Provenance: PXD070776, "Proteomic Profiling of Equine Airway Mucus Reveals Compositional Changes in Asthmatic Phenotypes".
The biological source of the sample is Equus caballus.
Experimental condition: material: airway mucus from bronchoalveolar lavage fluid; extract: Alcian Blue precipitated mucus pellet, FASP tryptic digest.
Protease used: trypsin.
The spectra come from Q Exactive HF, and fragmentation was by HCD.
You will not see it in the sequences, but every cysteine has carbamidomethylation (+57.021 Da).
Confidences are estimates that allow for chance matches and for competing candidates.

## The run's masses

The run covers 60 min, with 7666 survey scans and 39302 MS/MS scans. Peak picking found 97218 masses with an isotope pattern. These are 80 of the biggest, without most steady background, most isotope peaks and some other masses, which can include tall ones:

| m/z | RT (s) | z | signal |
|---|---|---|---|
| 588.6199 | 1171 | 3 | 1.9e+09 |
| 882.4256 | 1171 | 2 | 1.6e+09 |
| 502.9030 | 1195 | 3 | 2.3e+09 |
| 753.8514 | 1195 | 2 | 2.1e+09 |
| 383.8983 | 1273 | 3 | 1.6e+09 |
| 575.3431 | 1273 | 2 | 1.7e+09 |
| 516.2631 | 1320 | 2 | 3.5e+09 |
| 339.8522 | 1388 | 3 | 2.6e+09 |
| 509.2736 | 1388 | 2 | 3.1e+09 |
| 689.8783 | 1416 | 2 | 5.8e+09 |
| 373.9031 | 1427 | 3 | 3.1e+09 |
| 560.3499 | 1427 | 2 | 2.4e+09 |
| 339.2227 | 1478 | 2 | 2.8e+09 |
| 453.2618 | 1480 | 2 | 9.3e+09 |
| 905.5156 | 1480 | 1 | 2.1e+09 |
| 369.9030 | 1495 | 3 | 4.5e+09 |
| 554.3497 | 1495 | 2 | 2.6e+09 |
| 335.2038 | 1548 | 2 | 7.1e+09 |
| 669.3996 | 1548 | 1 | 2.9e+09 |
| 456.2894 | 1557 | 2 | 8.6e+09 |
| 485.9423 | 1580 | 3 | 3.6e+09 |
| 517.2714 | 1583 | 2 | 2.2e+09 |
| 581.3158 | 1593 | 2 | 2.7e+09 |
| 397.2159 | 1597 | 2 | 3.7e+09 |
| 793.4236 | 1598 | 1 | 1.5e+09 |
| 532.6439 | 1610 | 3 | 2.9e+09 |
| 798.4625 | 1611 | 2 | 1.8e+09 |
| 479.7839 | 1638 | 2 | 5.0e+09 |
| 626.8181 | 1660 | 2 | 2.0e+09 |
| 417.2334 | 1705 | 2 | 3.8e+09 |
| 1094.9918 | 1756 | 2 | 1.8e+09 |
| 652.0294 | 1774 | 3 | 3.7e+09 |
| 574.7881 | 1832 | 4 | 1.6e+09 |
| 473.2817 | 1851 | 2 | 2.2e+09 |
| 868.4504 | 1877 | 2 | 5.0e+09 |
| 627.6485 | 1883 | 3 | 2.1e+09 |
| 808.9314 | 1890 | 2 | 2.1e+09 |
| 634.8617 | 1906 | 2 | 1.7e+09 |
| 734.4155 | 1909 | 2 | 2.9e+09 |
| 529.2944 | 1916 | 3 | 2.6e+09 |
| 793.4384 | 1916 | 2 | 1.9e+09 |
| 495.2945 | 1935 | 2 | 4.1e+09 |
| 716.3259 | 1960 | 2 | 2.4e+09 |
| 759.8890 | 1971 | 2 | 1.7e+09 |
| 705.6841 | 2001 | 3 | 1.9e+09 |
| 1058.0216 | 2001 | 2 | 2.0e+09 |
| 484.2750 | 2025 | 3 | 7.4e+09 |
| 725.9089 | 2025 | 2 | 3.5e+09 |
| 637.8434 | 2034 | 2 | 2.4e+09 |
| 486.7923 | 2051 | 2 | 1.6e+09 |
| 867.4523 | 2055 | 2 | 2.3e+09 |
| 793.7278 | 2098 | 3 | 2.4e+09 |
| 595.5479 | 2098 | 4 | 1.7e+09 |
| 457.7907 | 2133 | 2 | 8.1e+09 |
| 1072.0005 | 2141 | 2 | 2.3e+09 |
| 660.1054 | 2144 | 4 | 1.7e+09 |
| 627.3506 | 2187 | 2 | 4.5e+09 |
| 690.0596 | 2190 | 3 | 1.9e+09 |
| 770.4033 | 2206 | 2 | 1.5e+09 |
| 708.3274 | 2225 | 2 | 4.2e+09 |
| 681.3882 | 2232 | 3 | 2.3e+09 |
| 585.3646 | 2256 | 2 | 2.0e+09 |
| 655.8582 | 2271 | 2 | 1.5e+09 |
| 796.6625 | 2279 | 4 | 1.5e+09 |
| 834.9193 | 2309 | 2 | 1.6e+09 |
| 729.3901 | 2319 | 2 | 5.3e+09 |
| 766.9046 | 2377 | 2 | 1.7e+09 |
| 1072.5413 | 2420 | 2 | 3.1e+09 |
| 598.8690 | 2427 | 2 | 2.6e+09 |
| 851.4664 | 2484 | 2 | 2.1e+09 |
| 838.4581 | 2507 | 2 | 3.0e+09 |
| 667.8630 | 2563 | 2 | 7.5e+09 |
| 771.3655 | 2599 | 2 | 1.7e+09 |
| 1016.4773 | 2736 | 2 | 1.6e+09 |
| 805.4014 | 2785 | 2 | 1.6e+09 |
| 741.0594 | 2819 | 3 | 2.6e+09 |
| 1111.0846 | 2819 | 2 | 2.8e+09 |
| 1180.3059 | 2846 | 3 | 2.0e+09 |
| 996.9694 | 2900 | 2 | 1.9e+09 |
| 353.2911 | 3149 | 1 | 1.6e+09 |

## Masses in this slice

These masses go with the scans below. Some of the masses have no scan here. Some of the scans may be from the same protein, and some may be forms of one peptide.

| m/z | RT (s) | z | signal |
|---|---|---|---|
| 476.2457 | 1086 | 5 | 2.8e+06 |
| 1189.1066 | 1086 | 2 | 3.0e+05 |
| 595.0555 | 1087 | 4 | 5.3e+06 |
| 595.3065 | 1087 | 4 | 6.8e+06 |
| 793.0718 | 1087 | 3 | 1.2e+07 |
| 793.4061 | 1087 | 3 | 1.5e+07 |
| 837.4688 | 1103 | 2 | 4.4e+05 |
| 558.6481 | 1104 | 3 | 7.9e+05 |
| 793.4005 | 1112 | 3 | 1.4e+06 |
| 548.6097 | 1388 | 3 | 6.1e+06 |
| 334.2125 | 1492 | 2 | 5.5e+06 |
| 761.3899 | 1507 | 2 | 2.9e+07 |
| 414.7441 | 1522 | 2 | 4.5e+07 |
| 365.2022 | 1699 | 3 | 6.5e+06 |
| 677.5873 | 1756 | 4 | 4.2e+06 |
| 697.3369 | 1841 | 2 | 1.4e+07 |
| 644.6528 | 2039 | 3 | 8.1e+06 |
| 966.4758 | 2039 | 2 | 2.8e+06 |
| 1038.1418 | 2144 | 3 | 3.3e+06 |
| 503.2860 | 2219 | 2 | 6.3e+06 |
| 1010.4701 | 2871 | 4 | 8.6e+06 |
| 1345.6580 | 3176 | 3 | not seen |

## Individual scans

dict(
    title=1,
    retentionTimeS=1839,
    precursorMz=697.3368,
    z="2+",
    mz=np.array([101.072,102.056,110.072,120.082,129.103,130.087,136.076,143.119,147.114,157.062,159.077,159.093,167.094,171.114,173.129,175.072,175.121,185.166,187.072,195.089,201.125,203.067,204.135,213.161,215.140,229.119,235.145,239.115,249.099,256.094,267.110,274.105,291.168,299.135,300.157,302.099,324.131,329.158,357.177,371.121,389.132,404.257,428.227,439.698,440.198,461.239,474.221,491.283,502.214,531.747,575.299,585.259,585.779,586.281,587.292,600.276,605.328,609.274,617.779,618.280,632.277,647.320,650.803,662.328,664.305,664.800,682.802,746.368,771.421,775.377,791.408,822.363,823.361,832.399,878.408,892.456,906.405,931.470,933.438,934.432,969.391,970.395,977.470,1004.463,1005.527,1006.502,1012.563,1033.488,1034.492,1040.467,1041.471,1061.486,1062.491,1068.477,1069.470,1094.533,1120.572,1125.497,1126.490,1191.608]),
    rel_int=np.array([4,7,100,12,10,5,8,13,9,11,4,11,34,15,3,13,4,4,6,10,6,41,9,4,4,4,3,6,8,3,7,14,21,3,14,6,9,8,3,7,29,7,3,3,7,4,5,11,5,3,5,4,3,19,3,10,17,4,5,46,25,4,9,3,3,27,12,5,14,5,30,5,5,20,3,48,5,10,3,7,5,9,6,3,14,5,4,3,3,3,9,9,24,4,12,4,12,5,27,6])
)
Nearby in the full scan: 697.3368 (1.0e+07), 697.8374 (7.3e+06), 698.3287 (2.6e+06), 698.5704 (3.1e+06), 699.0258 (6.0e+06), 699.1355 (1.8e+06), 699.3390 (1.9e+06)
Fragment annotation:
892.456 → y8
203.067 → b2
791.408 → y7
389.132 → b4
291.168 → y3
605.328 → y6
300.157 → int. ADL
274.105 → b3
175.072 → a2
1120.572 → y10
159.093 → immonium W
491.283 → y5
129.103 → y1-H2O
147.114 → y1
204.135 → y2
371.121 → b4-H2O
1191.608 → y11
302.099 → int. DAD
130.087 → y1-NH3
474.221 → a5
502.214 → b5
585.259 → b6-H2O
256.094 → b3-H2O
Top hit: SDADLTWNSLSGK
P(correct): 99%
Protein: Lactotransferrin (LTF, O77811)

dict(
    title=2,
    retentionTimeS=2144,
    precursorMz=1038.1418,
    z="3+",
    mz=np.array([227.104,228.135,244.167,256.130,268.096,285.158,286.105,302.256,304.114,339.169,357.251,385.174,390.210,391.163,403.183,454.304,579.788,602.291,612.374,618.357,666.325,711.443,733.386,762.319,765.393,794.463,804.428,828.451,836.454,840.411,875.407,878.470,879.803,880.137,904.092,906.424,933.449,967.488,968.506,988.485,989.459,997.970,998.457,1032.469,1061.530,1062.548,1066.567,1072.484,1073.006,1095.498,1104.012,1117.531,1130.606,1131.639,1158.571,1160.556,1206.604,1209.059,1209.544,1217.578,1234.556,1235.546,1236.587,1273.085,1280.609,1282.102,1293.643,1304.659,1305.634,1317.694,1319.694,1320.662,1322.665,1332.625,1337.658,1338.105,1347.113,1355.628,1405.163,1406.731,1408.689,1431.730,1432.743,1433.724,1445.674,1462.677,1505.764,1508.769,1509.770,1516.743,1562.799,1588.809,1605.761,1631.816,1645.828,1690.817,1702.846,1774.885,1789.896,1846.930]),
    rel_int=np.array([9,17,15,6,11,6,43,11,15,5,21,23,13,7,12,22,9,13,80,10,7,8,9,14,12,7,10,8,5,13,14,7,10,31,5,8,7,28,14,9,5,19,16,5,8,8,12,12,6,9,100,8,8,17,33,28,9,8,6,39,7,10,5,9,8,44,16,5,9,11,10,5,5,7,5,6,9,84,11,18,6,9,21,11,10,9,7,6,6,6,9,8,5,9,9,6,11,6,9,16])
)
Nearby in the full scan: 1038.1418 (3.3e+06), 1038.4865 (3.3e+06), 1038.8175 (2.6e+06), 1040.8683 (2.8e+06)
Fragment annotation:
1104.012 → y18²⁺
1355.628 → y22²⁺
1282.102 → y21²⁺
286.105 → b3-H2O
1217.578 → y20²⁺
1160.556 → y19²⁺
385.174 → b4-H2O
997.970 → y16²⁺
228.135 → int. NL
998.457 → b17²⁺
304.114 → b3
875.407 → y7
762.319 → y6
390.210 → y3
602.291 → y5
840.411 → y13²⁺
403.183 → b4
1405.163 → y23²⁺
1347.113 → y22-NH3²⁺
1273.085 → y21-H2O²⁺
1095.498 → y18-NH3²⁺
988.485 → y8
906.424 → b8
1117.531 → y9
1280.609 → y10
1209.059 → y20-NH3²⁺
933.449 → y15²⁺
391.163 → int. FEN
1408.689 → y11
1032.469 → prec-NH3³⁺
989.459 → b17-H2O²⁺
Top hit: DSTVFENLPDEADRDKYELLCPDNTR
P(correct): 90%
Protein: Lactotransferrin (LTF, O77811)

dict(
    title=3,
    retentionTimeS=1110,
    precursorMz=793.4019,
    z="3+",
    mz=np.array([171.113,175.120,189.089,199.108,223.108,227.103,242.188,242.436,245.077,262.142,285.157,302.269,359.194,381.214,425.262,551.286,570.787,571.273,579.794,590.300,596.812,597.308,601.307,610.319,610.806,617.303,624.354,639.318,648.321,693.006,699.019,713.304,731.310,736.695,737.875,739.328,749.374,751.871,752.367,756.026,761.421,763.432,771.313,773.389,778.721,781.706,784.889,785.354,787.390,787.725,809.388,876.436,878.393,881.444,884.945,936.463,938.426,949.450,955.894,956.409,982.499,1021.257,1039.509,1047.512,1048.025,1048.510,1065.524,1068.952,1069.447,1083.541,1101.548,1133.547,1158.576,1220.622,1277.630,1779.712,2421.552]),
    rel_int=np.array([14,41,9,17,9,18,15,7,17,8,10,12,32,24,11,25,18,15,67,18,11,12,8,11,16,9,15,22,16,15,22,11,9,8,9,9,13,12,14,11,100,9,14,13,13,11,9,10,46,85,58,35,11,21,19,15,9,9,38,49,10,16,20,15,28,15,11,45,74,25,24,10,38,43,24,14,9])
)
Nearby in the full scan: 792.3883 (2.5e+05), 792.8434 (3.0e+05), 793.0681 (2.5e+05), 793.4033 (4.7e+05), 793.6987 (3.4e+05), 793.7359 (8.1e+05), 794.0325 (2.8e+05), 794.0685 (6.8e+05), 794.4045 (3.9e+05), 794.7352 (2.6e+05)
Fragment annotation:
761.421 → y6
787.725 → prec-NH3³⁺
579.794 → y10²⁺
809.388 → b15²⁺
787.390 → prec-H2O³⁺
1220.622 → b11
175.120 → y1
1158.576 → y10
876.436 → y7
1083.541 → b10
551.286 → y9²⁺
381.214 → y6²⁺
1101.548 → y9
1277.630 → b12
639.318 → b12²⁺
881.444 → b8
884.945 → y15²⁺
610.806 → b11²⁺
648.321 → y11²⁺
624.354 → y5
1047.512 → y18²⁺
571.273 → y10-NH3²⁺
752.367 → b14²⁺ M+1
171.113 → b2
749.374 → y13²⁺
751.871 → b14²⁺
610.319 → b6
1065.524 → b10-H2O
425.262 → y3
982.499 → b9
285.157 → b3
736.695 → y19³⁺
Top hit: IGNPLDRDTTHGPQN(+0.98)HQAHLR
P(correct): 95%
Protein: 10-formyltetrahydrofolate dehydrogenase (ALDH1L1, H9H007)

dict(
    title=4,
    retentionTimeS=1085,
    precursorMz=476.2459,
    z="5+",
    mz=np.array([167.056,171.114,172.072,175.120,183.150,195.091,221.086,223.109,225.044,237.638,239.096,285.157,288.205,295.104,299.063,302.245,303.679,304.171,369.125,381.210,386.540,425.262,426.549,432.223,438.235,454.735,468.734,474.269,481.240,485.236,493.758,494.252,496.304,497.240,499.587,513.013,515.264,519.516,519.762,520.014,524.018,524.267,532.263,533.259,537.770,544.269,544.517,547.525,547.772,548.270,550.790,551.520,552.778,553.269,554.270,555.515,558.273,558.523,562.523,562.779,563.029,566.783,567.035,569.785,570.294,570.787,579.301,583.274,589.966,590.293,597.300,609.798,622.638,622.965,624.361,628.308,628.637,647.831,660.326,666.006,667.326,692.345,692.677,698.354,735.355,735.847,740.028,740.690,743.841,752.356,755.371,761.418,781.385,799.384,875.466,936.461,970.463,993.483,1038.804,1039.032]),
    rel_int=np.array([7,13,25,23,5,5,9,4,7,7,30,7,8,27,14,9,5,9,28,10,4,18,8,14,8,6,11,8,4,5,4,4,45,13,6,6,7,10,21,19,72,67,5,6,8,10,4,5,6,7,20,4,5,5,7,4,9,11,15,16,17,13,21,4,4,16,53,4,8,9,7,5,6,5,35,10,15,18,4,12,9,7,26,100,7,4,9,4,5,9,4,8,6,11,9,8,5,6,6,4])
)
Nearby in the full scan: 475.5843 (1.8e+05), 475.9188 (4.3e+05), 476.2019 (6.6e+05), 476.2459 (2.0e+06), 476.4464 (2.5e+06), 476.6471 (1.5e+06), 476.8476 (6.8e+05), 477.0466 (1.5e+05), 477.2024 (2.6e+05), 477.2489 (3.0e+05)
Compared with scan 3, the neutral mass is about 0.99 Da lighter. Recurring here: scan 3's b2, b3, y1, y3, y5, y6 and y6²⁺. Shifted by that mass, divided by the ion's charge: that scan's y7 to 875.466, y9²⁺ to 550.790, y10²⁺ to 579.301, y11²⁺ to 647.831.
Fragment annotation:
698.354 → y12²⁺
579.301 → y10²⁺
496.304 → y4
624.361 → y5
175.120 → y1
550.790 → y9²⁺
425.262 → y3
647.831 → y11²⁺
570.787 → y10-NH3²⁺
628.637 → y16³⁺ M+1
432.223 → y11³⁺
171.114 → b2
666.006 → y17³⁺
381.210 → y6²⁺
628.308 → y16³⁺
304.171 → y5-NH3²⁺
875.466 → y7
288.205 → y2
426.549 → b12³⁺
761.418 → y6
589.966 → y15³⁺
438.235 → y7²⁺
597.300 → int. PLDRD
285.157 → b3
499.587 → y13³⁺
493.758 → y8-NH3²⁺
755.371 → y20³⁺
386.540 → y10³⁺
Top hit: IGNPLDRDTTHGPQNHQAHLR
P(correct): 99%
Protein: 10-formyltetrahydrofolate dehydrogenase (ALDH1L1, H9H007)

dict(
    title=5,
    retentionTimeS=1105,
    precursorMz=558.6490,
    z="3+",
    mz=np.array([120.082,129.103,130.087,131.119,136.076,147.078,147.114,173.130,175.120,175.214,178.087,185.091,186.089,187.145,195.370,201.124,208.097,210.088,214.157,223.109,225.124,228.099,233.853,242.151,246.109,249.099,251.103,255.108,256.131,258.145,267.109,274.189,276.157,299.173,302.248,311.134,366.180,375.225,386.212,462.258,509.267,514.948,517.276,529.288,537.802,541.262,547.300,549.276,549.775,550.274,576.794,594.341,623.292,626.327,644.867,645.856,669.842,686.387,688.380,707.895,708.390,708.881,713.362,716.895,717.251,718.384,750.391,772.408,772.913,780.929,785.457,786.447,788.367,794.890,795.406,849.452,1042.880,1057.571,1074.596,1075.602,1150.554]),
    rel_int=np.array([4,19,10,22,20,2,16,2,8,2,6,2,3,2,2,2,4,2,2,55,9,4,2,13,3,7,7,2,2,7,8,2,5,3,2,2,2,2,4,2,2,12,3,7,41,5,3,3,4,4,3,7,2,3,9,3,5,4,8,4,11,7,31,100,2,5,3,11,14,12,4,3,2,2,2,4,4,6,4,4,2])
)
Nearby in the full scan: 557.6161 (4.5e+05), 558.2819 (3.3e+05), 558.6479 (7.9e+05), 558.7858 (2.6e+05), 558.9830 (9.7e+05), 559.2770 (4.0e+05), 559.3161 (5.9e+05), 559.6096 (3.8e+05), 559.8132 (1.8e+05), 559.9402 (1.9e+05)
Fragment annotation:
716.895 → y13²⁺
537.802 → y9²⁺
772.913 → y14-NH3²⁺ M+1
242.151 → b2
780.929 → y14²⁺
772.408 → y14-NH3²⁺
708.390 → y13-NH3²⁺
644.867 → b12²⁺
225.124 → b2-NH3
175.120 → y1
688.380 → y12²⁺
529.288 → y9-NH3²⁺
594.341 → y10²⁺
1057.571 → y9-NH3
707.895 → y13-H2O²⁺
1075.602 → y9 M+1
228.099 → int. GST-H2O
1074.596 → y9
386.212 → y3
299.173 → b3
186.089 → int. QG
246.109 → int. GST
214.157 → a2
462.258 → int. HARP
Top hit: IQGSTIPINHARPNR
P(correct): 99%
Protein: 10-formyltetrahydrofolate dehydrogenase (ALDH1L1, H9H007)

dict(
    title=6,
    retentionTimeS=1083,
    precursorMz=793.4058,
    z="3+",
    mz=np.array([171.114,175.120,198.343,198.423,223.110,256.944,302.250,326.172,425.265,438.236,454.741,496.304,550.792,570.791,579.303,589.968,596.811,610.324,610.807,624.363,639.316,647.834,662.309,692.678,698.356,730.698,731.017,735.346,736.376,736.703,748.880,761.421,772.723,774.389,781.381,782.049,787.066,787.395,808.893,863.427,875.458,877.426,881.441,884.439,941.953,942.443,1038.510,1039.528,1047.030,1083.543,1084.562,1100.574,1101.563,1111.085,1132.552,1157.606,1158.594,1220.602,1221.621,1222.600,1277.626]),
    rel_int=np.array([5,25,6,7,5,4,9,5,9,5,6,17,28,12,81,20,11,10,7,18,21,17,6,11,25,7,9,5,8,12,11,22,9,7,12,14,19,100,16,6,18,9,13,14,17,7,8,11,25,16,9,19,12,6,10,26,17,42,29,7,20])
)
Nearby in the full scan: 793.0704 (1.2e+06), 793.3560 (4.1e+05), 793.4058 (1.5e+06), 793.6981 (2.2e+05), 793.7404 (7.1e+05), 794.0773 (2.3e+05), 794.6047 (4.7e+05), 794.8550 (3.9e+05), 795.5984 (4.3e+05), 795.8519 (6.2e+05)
Fragment annotation:
787.395 → prec-NH3³⁺
579.303 → y10²⁺
1220.602 → b11
550.792 → y9²⁺
1157.606 → y10
1047.030 → y18²⁺
175.120 → y1
698.356 → y12²⁺
761.421 → y6
639.316 → b12²⁺
1277.626 → b12
1100.574 → y9
787.066 → prec-H2O³⁺
875.458 → y7
624.363 → y5
941.953 → y16²⁺
647.834 → y11²⁺
496.304 → y4
808.893 → b15²⁺
1083.543 → b10
884.439 → y15²⁺
881.441 → b8
570.791 → y10-NH3²⁺
748.880 → y13²⁺
1132.552 → y20²⁺
610.324 → b6
425.265 → y3
877.426 → b16²⁺
1038.510 → y18-NH3²⁺
610.807 → b11²⁺
863.427 → b8-H2O
171.114 → b2
326.172 → int. PLD
438.236 → y7²⁺
Top hit: IGNPLDRDTTHGPQNHQAHLR at M+1
P(correct): 99%
Protein: 10-formyltetrahydrofolate dehydrogenase (ALDH1L1, H9H007)

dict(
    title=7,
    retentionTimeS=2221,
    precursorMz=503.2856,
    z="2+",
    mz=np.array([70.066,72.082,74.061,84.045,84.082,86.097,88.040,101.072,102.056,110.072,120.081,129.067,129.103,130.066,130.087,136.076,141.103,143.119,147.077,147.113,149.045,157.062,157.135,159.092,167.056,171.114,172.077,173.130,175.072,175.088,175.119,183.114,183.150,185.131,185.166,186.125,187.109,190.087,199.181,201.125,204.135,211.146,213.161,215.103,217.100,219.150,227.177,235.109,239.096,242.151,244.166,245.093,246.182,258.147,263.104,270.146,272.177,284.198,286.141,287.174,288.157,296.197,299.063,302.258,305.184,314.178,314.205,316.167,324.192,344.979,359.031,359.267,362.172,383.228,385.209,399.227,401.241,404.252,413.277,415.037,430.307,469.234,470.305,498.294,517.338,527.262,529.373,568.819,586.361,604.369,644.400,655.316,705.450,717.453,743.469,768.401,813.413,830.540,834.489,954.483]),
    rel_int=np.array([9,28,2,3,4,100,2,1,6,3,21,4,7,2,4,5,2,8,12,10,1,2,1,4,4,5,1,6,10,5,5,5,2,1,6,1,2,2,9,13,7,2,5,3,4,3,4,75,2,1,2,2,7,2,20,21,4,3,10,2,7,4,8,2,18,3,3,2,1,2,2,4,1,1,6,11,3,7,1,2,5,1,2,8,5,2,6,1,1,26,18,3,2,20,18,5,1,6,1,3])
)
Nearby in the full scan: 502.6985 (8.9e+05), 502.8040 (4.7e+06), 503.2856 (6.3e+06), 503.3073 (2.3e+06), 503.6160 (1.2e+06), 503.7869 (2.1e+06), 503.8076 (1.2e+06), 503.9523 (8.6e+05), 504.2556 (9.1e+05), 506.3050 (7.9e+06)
Fragment annotation:
86.097 → immonium L/I
235.109 → a2
72.082 → immonium V
120.081 → immonium F
263.104 → b2
743.469 → y7
644.400 → y6
399.227 → int. DVAL
286.141 → int. DVA
147.113 → y1
143.119 → int. VA-CO
246.182 → y2
129.103 → y1-H2O
185.166 → int. LV-CO
385.209 → int. VDVA
529.373 → y5
430.307 → y4
213.161 → int. LV
171.114 → int. VA
84.082 → immonium K-NH3
359.267 → y3
130.087 → y1-NH3
284.198 → int. VAL
215.103 → int. VD
88.040 → a1
187.109 → int. VD-CO
245.093 → b2-H2O
185.131 → int. AL
413.277 → y4-NH3
157.135 → int. AL-CO
362.172 → b3
Top hit: DFVDVALVK
P(correct): 99%
Protein: StAR related lipid transfer domain containing 5 (STARD5, A0A3Q2KSJ2)

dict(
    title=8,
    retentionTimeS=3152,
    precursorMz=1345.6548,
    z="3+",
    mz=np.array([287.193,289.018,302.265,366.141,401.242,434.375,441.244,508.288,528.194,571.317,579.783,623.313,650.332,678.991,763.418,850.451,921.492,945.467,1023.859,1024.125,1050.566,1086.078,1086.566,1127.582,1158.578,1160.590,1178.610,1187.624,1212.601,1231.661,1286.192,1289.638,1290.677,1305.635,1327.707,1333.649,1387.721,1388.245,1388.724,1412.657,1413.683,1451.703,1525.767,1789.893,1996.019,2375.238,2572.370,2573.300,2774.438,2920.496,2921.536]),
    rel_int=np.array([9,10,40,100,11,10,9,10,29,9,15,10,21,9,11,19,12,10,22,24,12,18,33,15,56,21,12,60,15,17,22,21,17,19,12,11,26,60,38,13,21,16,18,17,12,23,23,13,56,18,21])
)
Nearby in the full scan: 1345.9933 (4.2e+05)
Fragment annotation: nothing assigned
Top hit: no peptide assigned

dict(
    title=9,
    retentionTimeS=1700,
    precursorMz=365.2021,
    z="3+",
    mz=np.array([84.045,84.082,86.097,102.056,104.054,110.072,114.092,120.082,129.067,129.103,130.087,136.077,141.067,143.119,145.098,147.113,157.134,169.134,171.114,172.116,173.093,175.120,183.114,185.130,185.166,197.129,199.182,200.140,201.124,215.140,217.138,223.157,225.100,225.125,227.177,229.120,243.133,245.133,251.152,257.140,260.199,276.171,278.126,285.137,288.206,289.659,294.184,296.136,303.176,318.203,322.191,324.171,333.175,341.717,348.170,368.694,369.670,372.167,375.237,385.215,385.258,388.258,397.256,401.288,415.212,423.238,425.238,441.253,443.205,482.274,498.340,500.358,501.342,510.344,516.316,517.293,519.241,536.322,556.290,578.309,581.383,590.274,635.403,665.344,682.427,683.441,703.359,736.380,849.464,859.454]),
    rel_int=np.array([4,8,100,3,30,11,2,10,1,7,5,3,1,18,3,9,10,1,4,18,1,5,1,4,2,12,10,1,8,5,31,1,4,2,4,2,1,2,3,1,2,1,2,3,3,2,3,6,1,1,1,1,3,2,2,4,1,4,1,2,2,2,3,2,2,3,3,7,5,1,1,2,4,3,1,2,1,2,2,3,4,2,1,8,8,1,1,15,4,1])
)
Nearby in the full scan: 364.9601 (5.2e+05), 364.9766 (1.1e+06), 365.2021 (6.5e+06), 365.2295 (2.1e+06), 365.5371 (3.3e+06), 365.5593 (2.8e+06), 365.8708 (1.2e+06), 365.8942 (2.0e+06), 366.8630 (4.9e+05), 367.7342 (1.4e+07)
Fragment annotation:
86.097 → immonium L/I
217.138 → a2
104.054 → immonium M
736.380 → y6
110.072 → immonium H
199.182 → int. IL-CO
120.082 → immonium F
157.134 → int. LA-CO
147.113 → y1
665.344 → y5
84.082 → immonium K-NH3
129.103 → y1-H2O
441.253 → y3
296.136 → int. ASH
130.087 → y1-NH3
443.205 → int. ASHF
368.694 → y6²⁺
372.167 → int. SHF
227.177 → int. IL
185.130 → int. LA
849.464 → y7
225.100 → int. SH
294.184 → y2
333.175 → y5²⁺
285.137 → int. HF
425.238 → y7²⁺
578.309 → y4
423.238 → y3-H2O
245.133 → b2
289.659 → y4²⁺
278.126 → int. ASH-H2O
276.171 → y2-H2O
519.241 → int. SHFF
324.171 → y5-H2O²⁺
257.140 → int. HF-CO
Top hit: MILASHFFK
P(correct): 99%
Protein: 10-formyltetrahydrofolate dehydrogenase (ALDH1L1, H9H007)
Likely co-fragmented peptide: ELGITALHIK [z=3] - b2 243.133, y2 260.199, y3 397.256, y4 510.344, y5 581.383, y6 682.427

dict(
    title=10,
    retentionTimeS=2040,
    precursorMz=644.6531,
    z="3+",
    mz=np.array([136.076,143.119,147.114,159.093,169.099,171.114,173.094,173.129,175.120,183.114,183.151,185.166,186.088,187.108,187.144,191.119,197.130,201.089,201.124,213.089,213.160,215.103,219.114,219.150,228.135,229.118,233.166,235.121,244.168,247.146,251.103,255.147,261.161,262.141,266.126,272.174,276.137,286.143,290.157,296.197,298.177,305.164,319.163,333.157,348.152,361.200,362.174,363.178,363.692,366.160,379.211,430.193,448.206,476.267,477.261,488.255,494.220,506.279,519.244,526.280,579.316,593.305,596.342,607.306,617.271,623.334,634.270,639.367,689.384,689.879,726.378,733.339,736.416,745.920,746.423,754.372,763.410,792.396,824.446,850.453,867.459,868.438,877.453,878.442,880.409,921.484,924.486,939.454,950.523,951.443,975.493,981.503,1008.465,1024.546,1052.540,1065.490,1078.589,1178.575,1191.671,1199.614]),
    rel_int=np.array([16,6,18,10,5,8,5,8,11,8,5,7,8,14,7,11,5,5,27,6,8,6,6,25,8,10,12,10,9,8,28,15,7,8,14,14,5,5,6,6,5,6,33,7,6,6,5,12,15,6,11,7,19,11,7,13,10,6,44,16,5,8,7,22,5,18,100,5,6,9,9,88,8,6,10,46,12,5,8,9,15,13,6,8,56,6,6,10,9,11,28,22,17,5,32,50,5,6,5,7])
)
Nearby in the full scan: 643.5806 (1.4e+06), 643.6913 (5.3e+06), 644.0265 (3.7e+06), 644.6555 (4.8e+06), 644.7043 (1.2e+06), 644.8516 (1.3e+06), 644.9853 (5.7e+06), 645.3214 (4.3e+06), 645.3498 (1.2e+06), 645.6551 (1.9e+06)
Fragment annotation:
634.270 → y6
733.339 → y7
880.409 → y8
1065.490 → y11
754.372 → b6
519.244 → y5
319.163 → y3
1052.540 → b10
219.150 → int. FV-CO
607.306 → b5
981.503 → b9
448.206 → y4
623.334 → int. PHQLF
147.114 → y1
1008.465 → y10
526.280 → int. HQLF
867.459 → b7
187.108 → int. VD-CO
266.126 → int. HQ
363.178 → int. PHQ
233.166 → int. LF-CO
191.119 → int. AF-CO
379.211 → int. HQL
951.443 → y9
476.267 → int. PHQL
494.220 → b4
235.121 → int. PH
726.378 → a6
247.146 → int. FV
736.416 → int. PHQLFI
171.114 → int. IG
186.088 → int. GGA
228.135 → int. IGG
262.141 → y2
1199.614 → b11
430.193 → y4-H2O
261.161 → int. LF
333.157 → int. GGAF
215.103 → int. VD
1178.575 → y12
366.160 → b3
348.152 → b3-H2O
143.119 → int. IG-CO
924.486 → b8
219.114 → int. AF
276.137 → int. GAF
362.174 → int. FVD
286.143 → int. VDA
173.094 → int. AE-CO
201.089 → int. AE
1024.546 → a10
Top hit: MPHQLFIGGAFVDAEGDK
P(correct): 99%
Protein: 10-formyltetrahydrofolate dehydrogenase (ALDH1L1, H9H007)

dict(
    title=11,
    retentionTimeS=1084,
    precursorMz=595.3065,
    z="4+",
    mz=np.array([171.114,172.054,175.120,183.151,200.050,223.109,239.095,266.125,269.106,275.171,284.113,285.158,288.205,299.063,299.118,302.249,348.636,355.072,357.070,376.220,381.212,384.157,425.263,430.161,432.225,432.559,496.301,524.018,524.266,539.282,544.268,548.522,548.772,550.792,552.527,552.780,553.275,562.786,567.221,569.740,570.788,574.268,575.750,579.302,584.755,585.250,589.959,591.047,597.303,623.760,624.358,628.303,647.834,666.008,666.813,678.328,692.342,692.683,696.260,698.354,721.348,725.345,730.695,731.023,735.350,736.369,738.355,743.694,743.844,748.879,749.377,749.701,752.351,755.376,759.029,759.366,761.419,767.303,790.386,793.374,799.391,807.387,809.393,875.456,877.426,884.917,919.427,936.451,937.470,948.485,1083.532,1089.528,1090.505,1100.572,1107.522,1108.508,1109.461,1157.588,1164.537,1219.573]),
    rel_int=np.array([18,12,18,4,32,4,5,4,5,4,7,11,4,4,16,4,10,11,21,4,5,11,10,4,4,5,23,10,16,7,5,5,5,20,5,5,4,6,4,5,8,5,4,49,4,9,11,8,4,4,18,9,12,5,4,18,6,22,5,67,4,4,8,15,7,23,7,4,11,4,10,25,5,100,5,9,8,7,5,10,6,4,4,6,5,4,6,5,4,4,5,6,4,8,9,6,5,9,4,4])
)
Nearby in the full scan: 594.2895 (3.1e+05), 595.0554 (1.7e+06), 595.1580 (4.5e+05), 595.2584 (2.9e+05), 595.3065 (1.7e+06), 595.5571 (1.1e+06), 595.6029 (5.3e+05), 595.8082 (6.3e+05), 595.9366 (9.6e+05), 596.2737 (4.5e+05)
Fragment annotation:
755.376 → y20³⁺
698.354 → y12²⁺
579.302 → y10²⁺
736.369 → y19³⁺
496.301 → y4
550.792 → y9²⁺
624.358 → y5
175.120 → y1
171.114 → b2
524.266 → y18⁴⁺ M+1
647.834 → y11²⁺
589.959 → y15³⁺
285.158 → b3
749.377 → y13²⁺ M+1
524.018 → y18⁴⁺
425.263 → y3
628.303 → y16³⁺
1157.588 → y10
570.788 → y10-NH3²⁺
761.419 → y6
1100.572 → y9
875.456 → y7
877.426 → b16²⁺
552.780 → y19⁴⁺ M+1
381.212 → y6²⁺
666.008 → y17³⁺
552.527 → y19⁴⁺
1083.532 → b10
432.559 → y11³⁺ M+1
432.225 → y11³⁺
748.879 → y13²⁺
266.125 → int. HQ
597.303 → int. PLDRD
288.205 → y2
Top hit: IGNPLDRDTTHGPQNHQAHLR at M+1
P(correct): 99%
Protein: 10-formyltetrahydrofolate dehydrogenase (ALDH1L1, H9H007)

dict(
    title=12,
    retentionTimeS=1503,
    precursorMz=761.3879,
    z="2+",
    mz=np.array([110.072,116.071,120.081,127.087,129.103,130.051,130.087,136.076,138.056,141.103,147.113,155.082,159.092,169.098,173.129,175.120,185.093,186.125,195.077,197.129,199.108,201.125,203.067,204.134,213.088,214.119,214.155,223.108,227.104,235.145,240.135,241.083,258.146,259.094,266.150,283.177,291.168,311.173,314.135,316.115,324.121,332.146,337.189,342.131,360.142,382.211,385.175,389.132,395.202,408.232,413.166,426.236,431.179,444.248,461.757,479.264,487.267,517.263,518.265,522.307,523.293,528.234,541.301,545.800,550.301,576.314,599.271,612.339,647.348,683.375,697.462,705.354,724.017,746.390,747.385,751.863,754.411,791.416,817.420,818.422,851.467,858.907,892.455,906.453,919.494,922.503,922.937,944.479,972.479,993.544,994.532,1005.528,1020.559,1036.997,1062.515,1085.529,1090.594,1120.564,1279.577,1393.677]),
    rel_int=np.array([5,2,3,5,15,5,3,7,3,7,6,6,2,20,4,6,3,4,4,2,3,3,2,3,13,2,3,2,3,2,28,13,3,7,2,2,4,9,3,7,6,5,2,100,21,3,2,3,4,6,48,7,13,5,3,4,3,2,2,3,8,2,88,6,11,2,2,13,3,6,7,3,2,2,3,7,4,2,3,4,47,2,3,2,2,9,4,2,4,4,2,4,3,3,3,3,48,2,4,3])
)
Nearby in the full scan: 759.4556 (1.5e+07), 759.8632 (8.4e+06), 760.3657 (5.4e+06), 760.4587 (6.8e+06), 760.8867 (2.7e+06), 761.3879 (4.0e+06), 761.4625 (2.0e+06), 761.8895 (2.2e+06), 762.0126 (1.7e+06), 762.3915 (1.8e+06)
Against scan 1, this peptide measures about 128.10 Da heavier. The peaks in common include scan 1's y1, y2, y3, y7, y8 and y10.
Fragment annotation:
129.103 → y1-H2O
147.113 → y1
291.168 → y3
186.125 → y2-H2O
1005.528 → y9
314.135 → b3-NH3
130.087 → y1-NH3
892.455 → y8
1393.677 → y13
204.134 → y2
199.108 → b2-NH3
159.092 → immonium W
385.175 → b4-NH3
791.416 → y7
1120.564 → y10
Top hit: KSDADLTWNSLSGK
P(correct): 90%
Protein: Lactotransferrin (LTF, O77811)

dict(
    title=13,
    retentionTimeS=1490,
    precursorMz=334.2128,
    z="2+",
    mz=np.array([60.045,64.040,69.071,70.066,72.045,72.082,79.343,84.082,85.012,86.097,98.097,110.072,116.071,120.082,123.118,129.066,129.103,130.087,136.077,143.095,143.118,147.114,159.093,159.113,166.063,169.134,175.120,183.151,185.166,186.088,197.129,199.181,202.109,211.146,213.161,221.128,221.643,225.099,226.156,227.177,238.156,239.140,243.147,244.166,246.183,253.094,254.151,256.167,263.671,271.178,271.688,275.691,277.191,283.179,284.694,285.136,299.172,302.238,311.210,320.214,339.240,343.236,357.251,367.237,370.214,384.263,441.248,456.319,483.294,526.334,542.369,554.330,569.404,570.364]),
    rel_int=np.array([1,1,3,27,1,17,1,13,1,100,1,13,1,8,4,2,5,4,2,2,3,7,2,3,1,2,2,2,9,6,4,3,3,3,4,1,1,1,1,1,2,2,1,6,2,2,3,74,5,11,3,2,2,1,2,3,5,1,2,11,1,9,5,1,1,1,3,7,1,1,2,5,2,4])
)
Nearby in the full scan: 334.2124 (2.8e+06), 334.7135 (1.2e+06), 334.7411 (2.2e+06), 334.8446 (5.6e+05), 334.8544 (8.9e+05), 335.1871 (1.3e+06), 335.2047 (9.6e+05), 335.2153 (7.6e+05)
Fragment annotation: nothing assigned
Top hit: none found

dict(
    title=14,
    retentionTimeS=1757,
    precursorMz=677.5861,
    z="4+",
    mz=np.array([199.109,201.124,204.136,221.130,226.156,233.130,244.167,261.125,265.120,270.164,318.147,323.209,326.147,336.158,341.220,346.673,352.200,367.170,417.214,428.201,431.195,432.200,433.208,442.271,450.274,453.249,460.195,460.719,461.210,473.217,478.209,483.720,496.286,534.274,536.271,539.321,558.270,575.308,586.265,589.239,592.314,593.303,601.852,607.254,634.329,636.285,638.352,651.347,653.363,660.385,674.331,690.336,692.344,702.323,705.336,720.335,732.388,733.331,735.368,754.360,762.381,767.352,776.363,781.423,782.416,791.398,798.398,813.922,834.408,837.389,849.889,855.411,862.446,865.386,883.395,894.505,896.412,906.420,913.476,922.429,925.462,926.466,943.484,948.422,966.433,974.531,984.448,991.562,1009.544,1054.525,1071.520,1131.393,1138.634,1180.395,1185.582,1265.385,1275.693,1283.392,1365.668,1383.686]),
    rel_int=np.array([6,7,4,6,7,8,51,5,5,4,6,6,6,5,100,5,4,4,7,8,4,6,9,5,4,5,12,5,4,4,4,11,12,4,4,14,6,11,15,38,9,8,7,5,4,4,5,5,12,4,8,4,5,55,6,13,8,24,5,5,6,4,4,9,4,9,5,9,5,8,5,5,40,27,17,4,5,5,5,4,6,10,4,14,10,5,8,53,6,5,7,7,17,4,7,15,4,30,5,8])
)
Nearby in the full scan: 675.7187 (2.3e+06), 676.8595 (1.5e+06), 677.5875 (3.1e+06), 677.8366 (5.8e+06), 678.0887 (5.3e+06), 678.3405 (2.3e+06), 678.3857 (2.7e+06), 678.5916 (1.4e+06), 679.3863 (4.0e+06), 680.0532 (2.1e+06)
Fragment annotation:
341.220 → y3
702.323 → b7-H2O
991.562 → y9
244.167 → y2
862.446 → y15²⁺
589.239 → b6-H2O
865.386 → b8-H2O
733.331 → int. PYSTHF
883.395 → b8
1138.634 → y10
586.265 → int. PYSTH
539.321 → y5
720.335 → b7
496.286 → y9²⁺
653.363 → y6
460.195 → b5-H2O
483.720 → b9-H2O²⁺
575.308 → y15³⁺
966.433 → b9-H2O
781.423 → y7
813.922 → y14²⁺
732.388 → y13²⁺
233.130 → int. PY-CO
984.448 → b9
226.156 → y2-H2O
326.147 → int. STH
323.209 → y3-H2O
199.109 → int. TP
453.249 → int. PLQN
607.254 → b6
261.125 → int. PY
265.120 → int. YT
974.531 → y9-NH3
638.352 → y11²⁺
651.347 → int. PLQNPT
442.271 → y4
849.889 → b15-H2O²⁺
692.344 → a7
534.274 → int. PGHEL
478.209 → b5
473.217 → int. STHF
776.363 → b14-H2O²⁺
894.505 → y8
270.164 → y5²⁺
1275.693 → y11
Top hit: EGPGHELYTPYSTHFPLQNPTPPK
P(correct): 99%
Protein: G protein-coupled receptor class C group 5 member A (GPRC5A, A0A9L0SHC6)

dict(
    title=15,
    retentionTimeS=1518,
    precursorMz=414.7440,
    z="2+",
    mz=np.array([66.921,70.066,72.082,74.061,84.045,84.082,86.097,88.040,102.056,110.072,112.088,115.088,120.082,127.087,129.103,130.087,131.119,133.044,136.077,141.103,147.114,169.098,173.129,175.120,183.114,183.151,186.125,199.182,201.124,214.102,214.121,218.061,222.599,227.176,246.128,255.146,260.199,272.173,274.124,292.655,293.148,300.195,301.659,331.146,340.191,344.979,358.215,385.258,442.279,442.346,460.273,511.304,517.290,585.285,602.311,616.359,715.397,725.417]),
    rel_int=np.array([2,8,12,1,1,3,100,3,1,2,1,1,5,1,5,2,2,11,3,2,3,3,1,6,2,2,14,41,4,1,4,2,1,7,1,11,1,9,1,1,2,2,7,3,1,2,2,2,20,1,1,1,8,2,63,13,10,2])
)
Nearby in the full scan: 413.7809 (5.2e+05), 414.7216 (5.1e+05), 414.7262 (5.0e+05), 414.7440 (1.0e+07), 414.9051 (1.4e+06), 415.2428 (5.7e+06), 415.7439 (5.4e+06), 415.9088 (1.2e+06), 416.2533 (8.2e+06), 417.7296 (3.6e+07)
Fragment annotation:
86.097 → immonium L/I
602.311 → y5
199.182 → a2
442.279 → y4
133.044 → immonium C(cam)
255.146 → y2-NH3
715.397 → y6
272.173 → y2
70.066 → immonium P
227.176 → b2
301.659 → y5²⁺
175.120 → y1
331.146 → int. ICG
585.285 → y5-NH3
218.061 → int. CG
293.148 → y5-NH3²⁺
385.258 → y3
274.124 → int. IC
112.088 → immonium R-NH3
246.128 → int. IC-CO
Top hit: LICGLPR
P(correct): 98%
Protein: Inactive serine/threonine-protein kinase TEX14 (TEX14, F7C8B0)

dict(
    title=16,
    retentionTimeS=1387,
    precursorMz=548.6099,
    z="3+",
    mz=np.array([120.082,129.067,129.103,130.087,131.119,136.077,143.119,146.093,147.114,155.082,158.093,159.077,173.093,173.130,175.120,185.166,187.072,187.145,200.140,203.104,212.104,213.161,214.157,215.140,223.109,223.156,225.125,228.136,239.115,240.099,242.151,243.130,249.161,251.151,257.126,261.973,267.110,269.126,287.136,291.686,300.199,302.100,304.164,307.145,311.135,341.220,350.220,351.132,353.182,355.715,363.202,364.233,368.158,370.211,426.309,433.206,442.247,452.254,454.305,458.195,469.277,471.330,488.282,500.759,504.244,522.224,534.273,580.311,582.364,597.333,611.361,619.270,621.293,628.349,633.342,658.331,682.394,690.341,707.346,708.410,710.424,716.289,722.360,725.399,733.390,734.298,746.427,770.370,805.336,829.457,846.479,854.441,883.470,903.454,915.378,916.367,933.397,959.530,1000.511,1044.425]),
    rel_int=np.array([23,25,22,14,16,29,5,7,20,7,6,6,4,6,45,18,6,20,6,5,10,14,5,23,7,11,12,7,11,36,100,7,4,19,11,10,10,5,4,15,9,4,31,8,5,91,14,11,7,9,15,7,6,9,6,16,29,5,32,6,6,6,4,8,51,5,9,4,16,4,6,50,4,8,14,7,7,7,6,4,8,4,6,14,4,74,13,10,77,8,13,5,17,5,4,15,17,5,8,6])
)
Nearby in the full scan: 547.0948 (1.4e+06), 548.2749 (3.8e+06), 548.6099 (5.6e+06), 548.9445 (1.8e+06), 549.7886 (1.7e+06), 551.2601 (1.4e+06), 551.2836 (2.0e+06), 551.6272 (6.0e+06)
Fragment annotation: nothing assigned
Top hit: not identified

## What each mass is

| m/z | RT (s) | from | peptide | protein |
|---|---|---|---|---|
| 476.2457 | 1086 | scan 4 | IGNPLDRDTTHGPQNHQAHLR | ALDH1L1 |
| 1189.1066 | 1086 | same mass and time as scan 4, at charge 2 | IGNPLDRDTTHGPQNHQAHLR | ALDH1L1 |
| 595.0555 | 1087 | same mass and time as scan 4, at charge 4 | IGNPLDRDTTHGPQNHQAHLR | ALDH1L1 |
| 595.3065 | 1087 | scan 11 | IGNPLDRDTTHGPQNHQAHLR at M+1 | ALDH1L1 |
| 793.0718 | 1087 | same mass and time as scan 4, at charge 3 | IGNPLDRDTTHGPQNHQAHLR | ALDH1L1 |
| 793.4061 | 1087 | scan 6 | IGNPLDRDTTHGPQNHQAHLR at M+1 | ALDH1L1 |
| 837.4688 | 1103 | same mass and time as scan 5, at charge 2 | IQGSTIPINHARPNR | ALDH1L1 |
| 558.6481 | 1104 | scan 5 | IQGSTIPINHARPNR | ALDH1L1 |
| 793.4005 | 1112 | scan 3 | IGNPLDRDTTHGPQN(+0.98)HQAHLR | ALDH1L1 |
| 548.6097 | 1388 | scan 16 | unknown | - |
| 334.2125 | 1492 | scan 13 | unknown | - |
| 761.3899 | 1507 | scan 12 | KSDADLTWNSLSGK | LTF |
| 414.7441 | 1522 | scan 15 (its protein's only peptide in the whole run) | LICGLPR | TEX14 (rests on one peptide) |
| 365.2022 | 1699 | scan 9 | MILASHFFK | ALDH1L1 |
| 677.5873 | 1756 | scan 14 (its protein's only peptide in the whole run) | EGPGHELYTPYSTHFPLQNPTPPK | GPRC5A (rests on one peptide) |
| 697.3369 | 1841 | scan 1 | SDADLTWNSLSGK | LTF |
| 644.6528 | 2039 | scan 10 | MPHQLFIGGAFVDAEGDK | ALDH1L1 |
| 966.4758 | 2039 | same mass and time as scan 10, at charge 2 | MPHQLFIGGAFVDAEGDK | ALDH1L1 |
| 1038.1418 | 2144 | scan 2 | DSTVFENLPDEADRDKYELLCPDNTR | LTF |
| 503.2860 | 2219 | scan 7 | DFVDVALVK | STARD5 |
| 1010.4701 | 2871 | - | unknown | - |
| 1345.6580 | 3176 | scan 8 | unknown | - |

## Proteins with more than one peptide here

- Scans 1, 2 and 12: 3 peptides of Lactotransferrin (LTF, O77811). These scans cover residues 217-242 and 447-460 of its 695 residues.
- Scans 3, 4, 5, 6, 9, 10 and 11: 4 peptides of 10-formyltetrahydrofolate dehydrogenase (ALDH1L1, H9H007). These scans cover residues 311-319, 432-449, 552-566 and 748-768 of its 914 residues.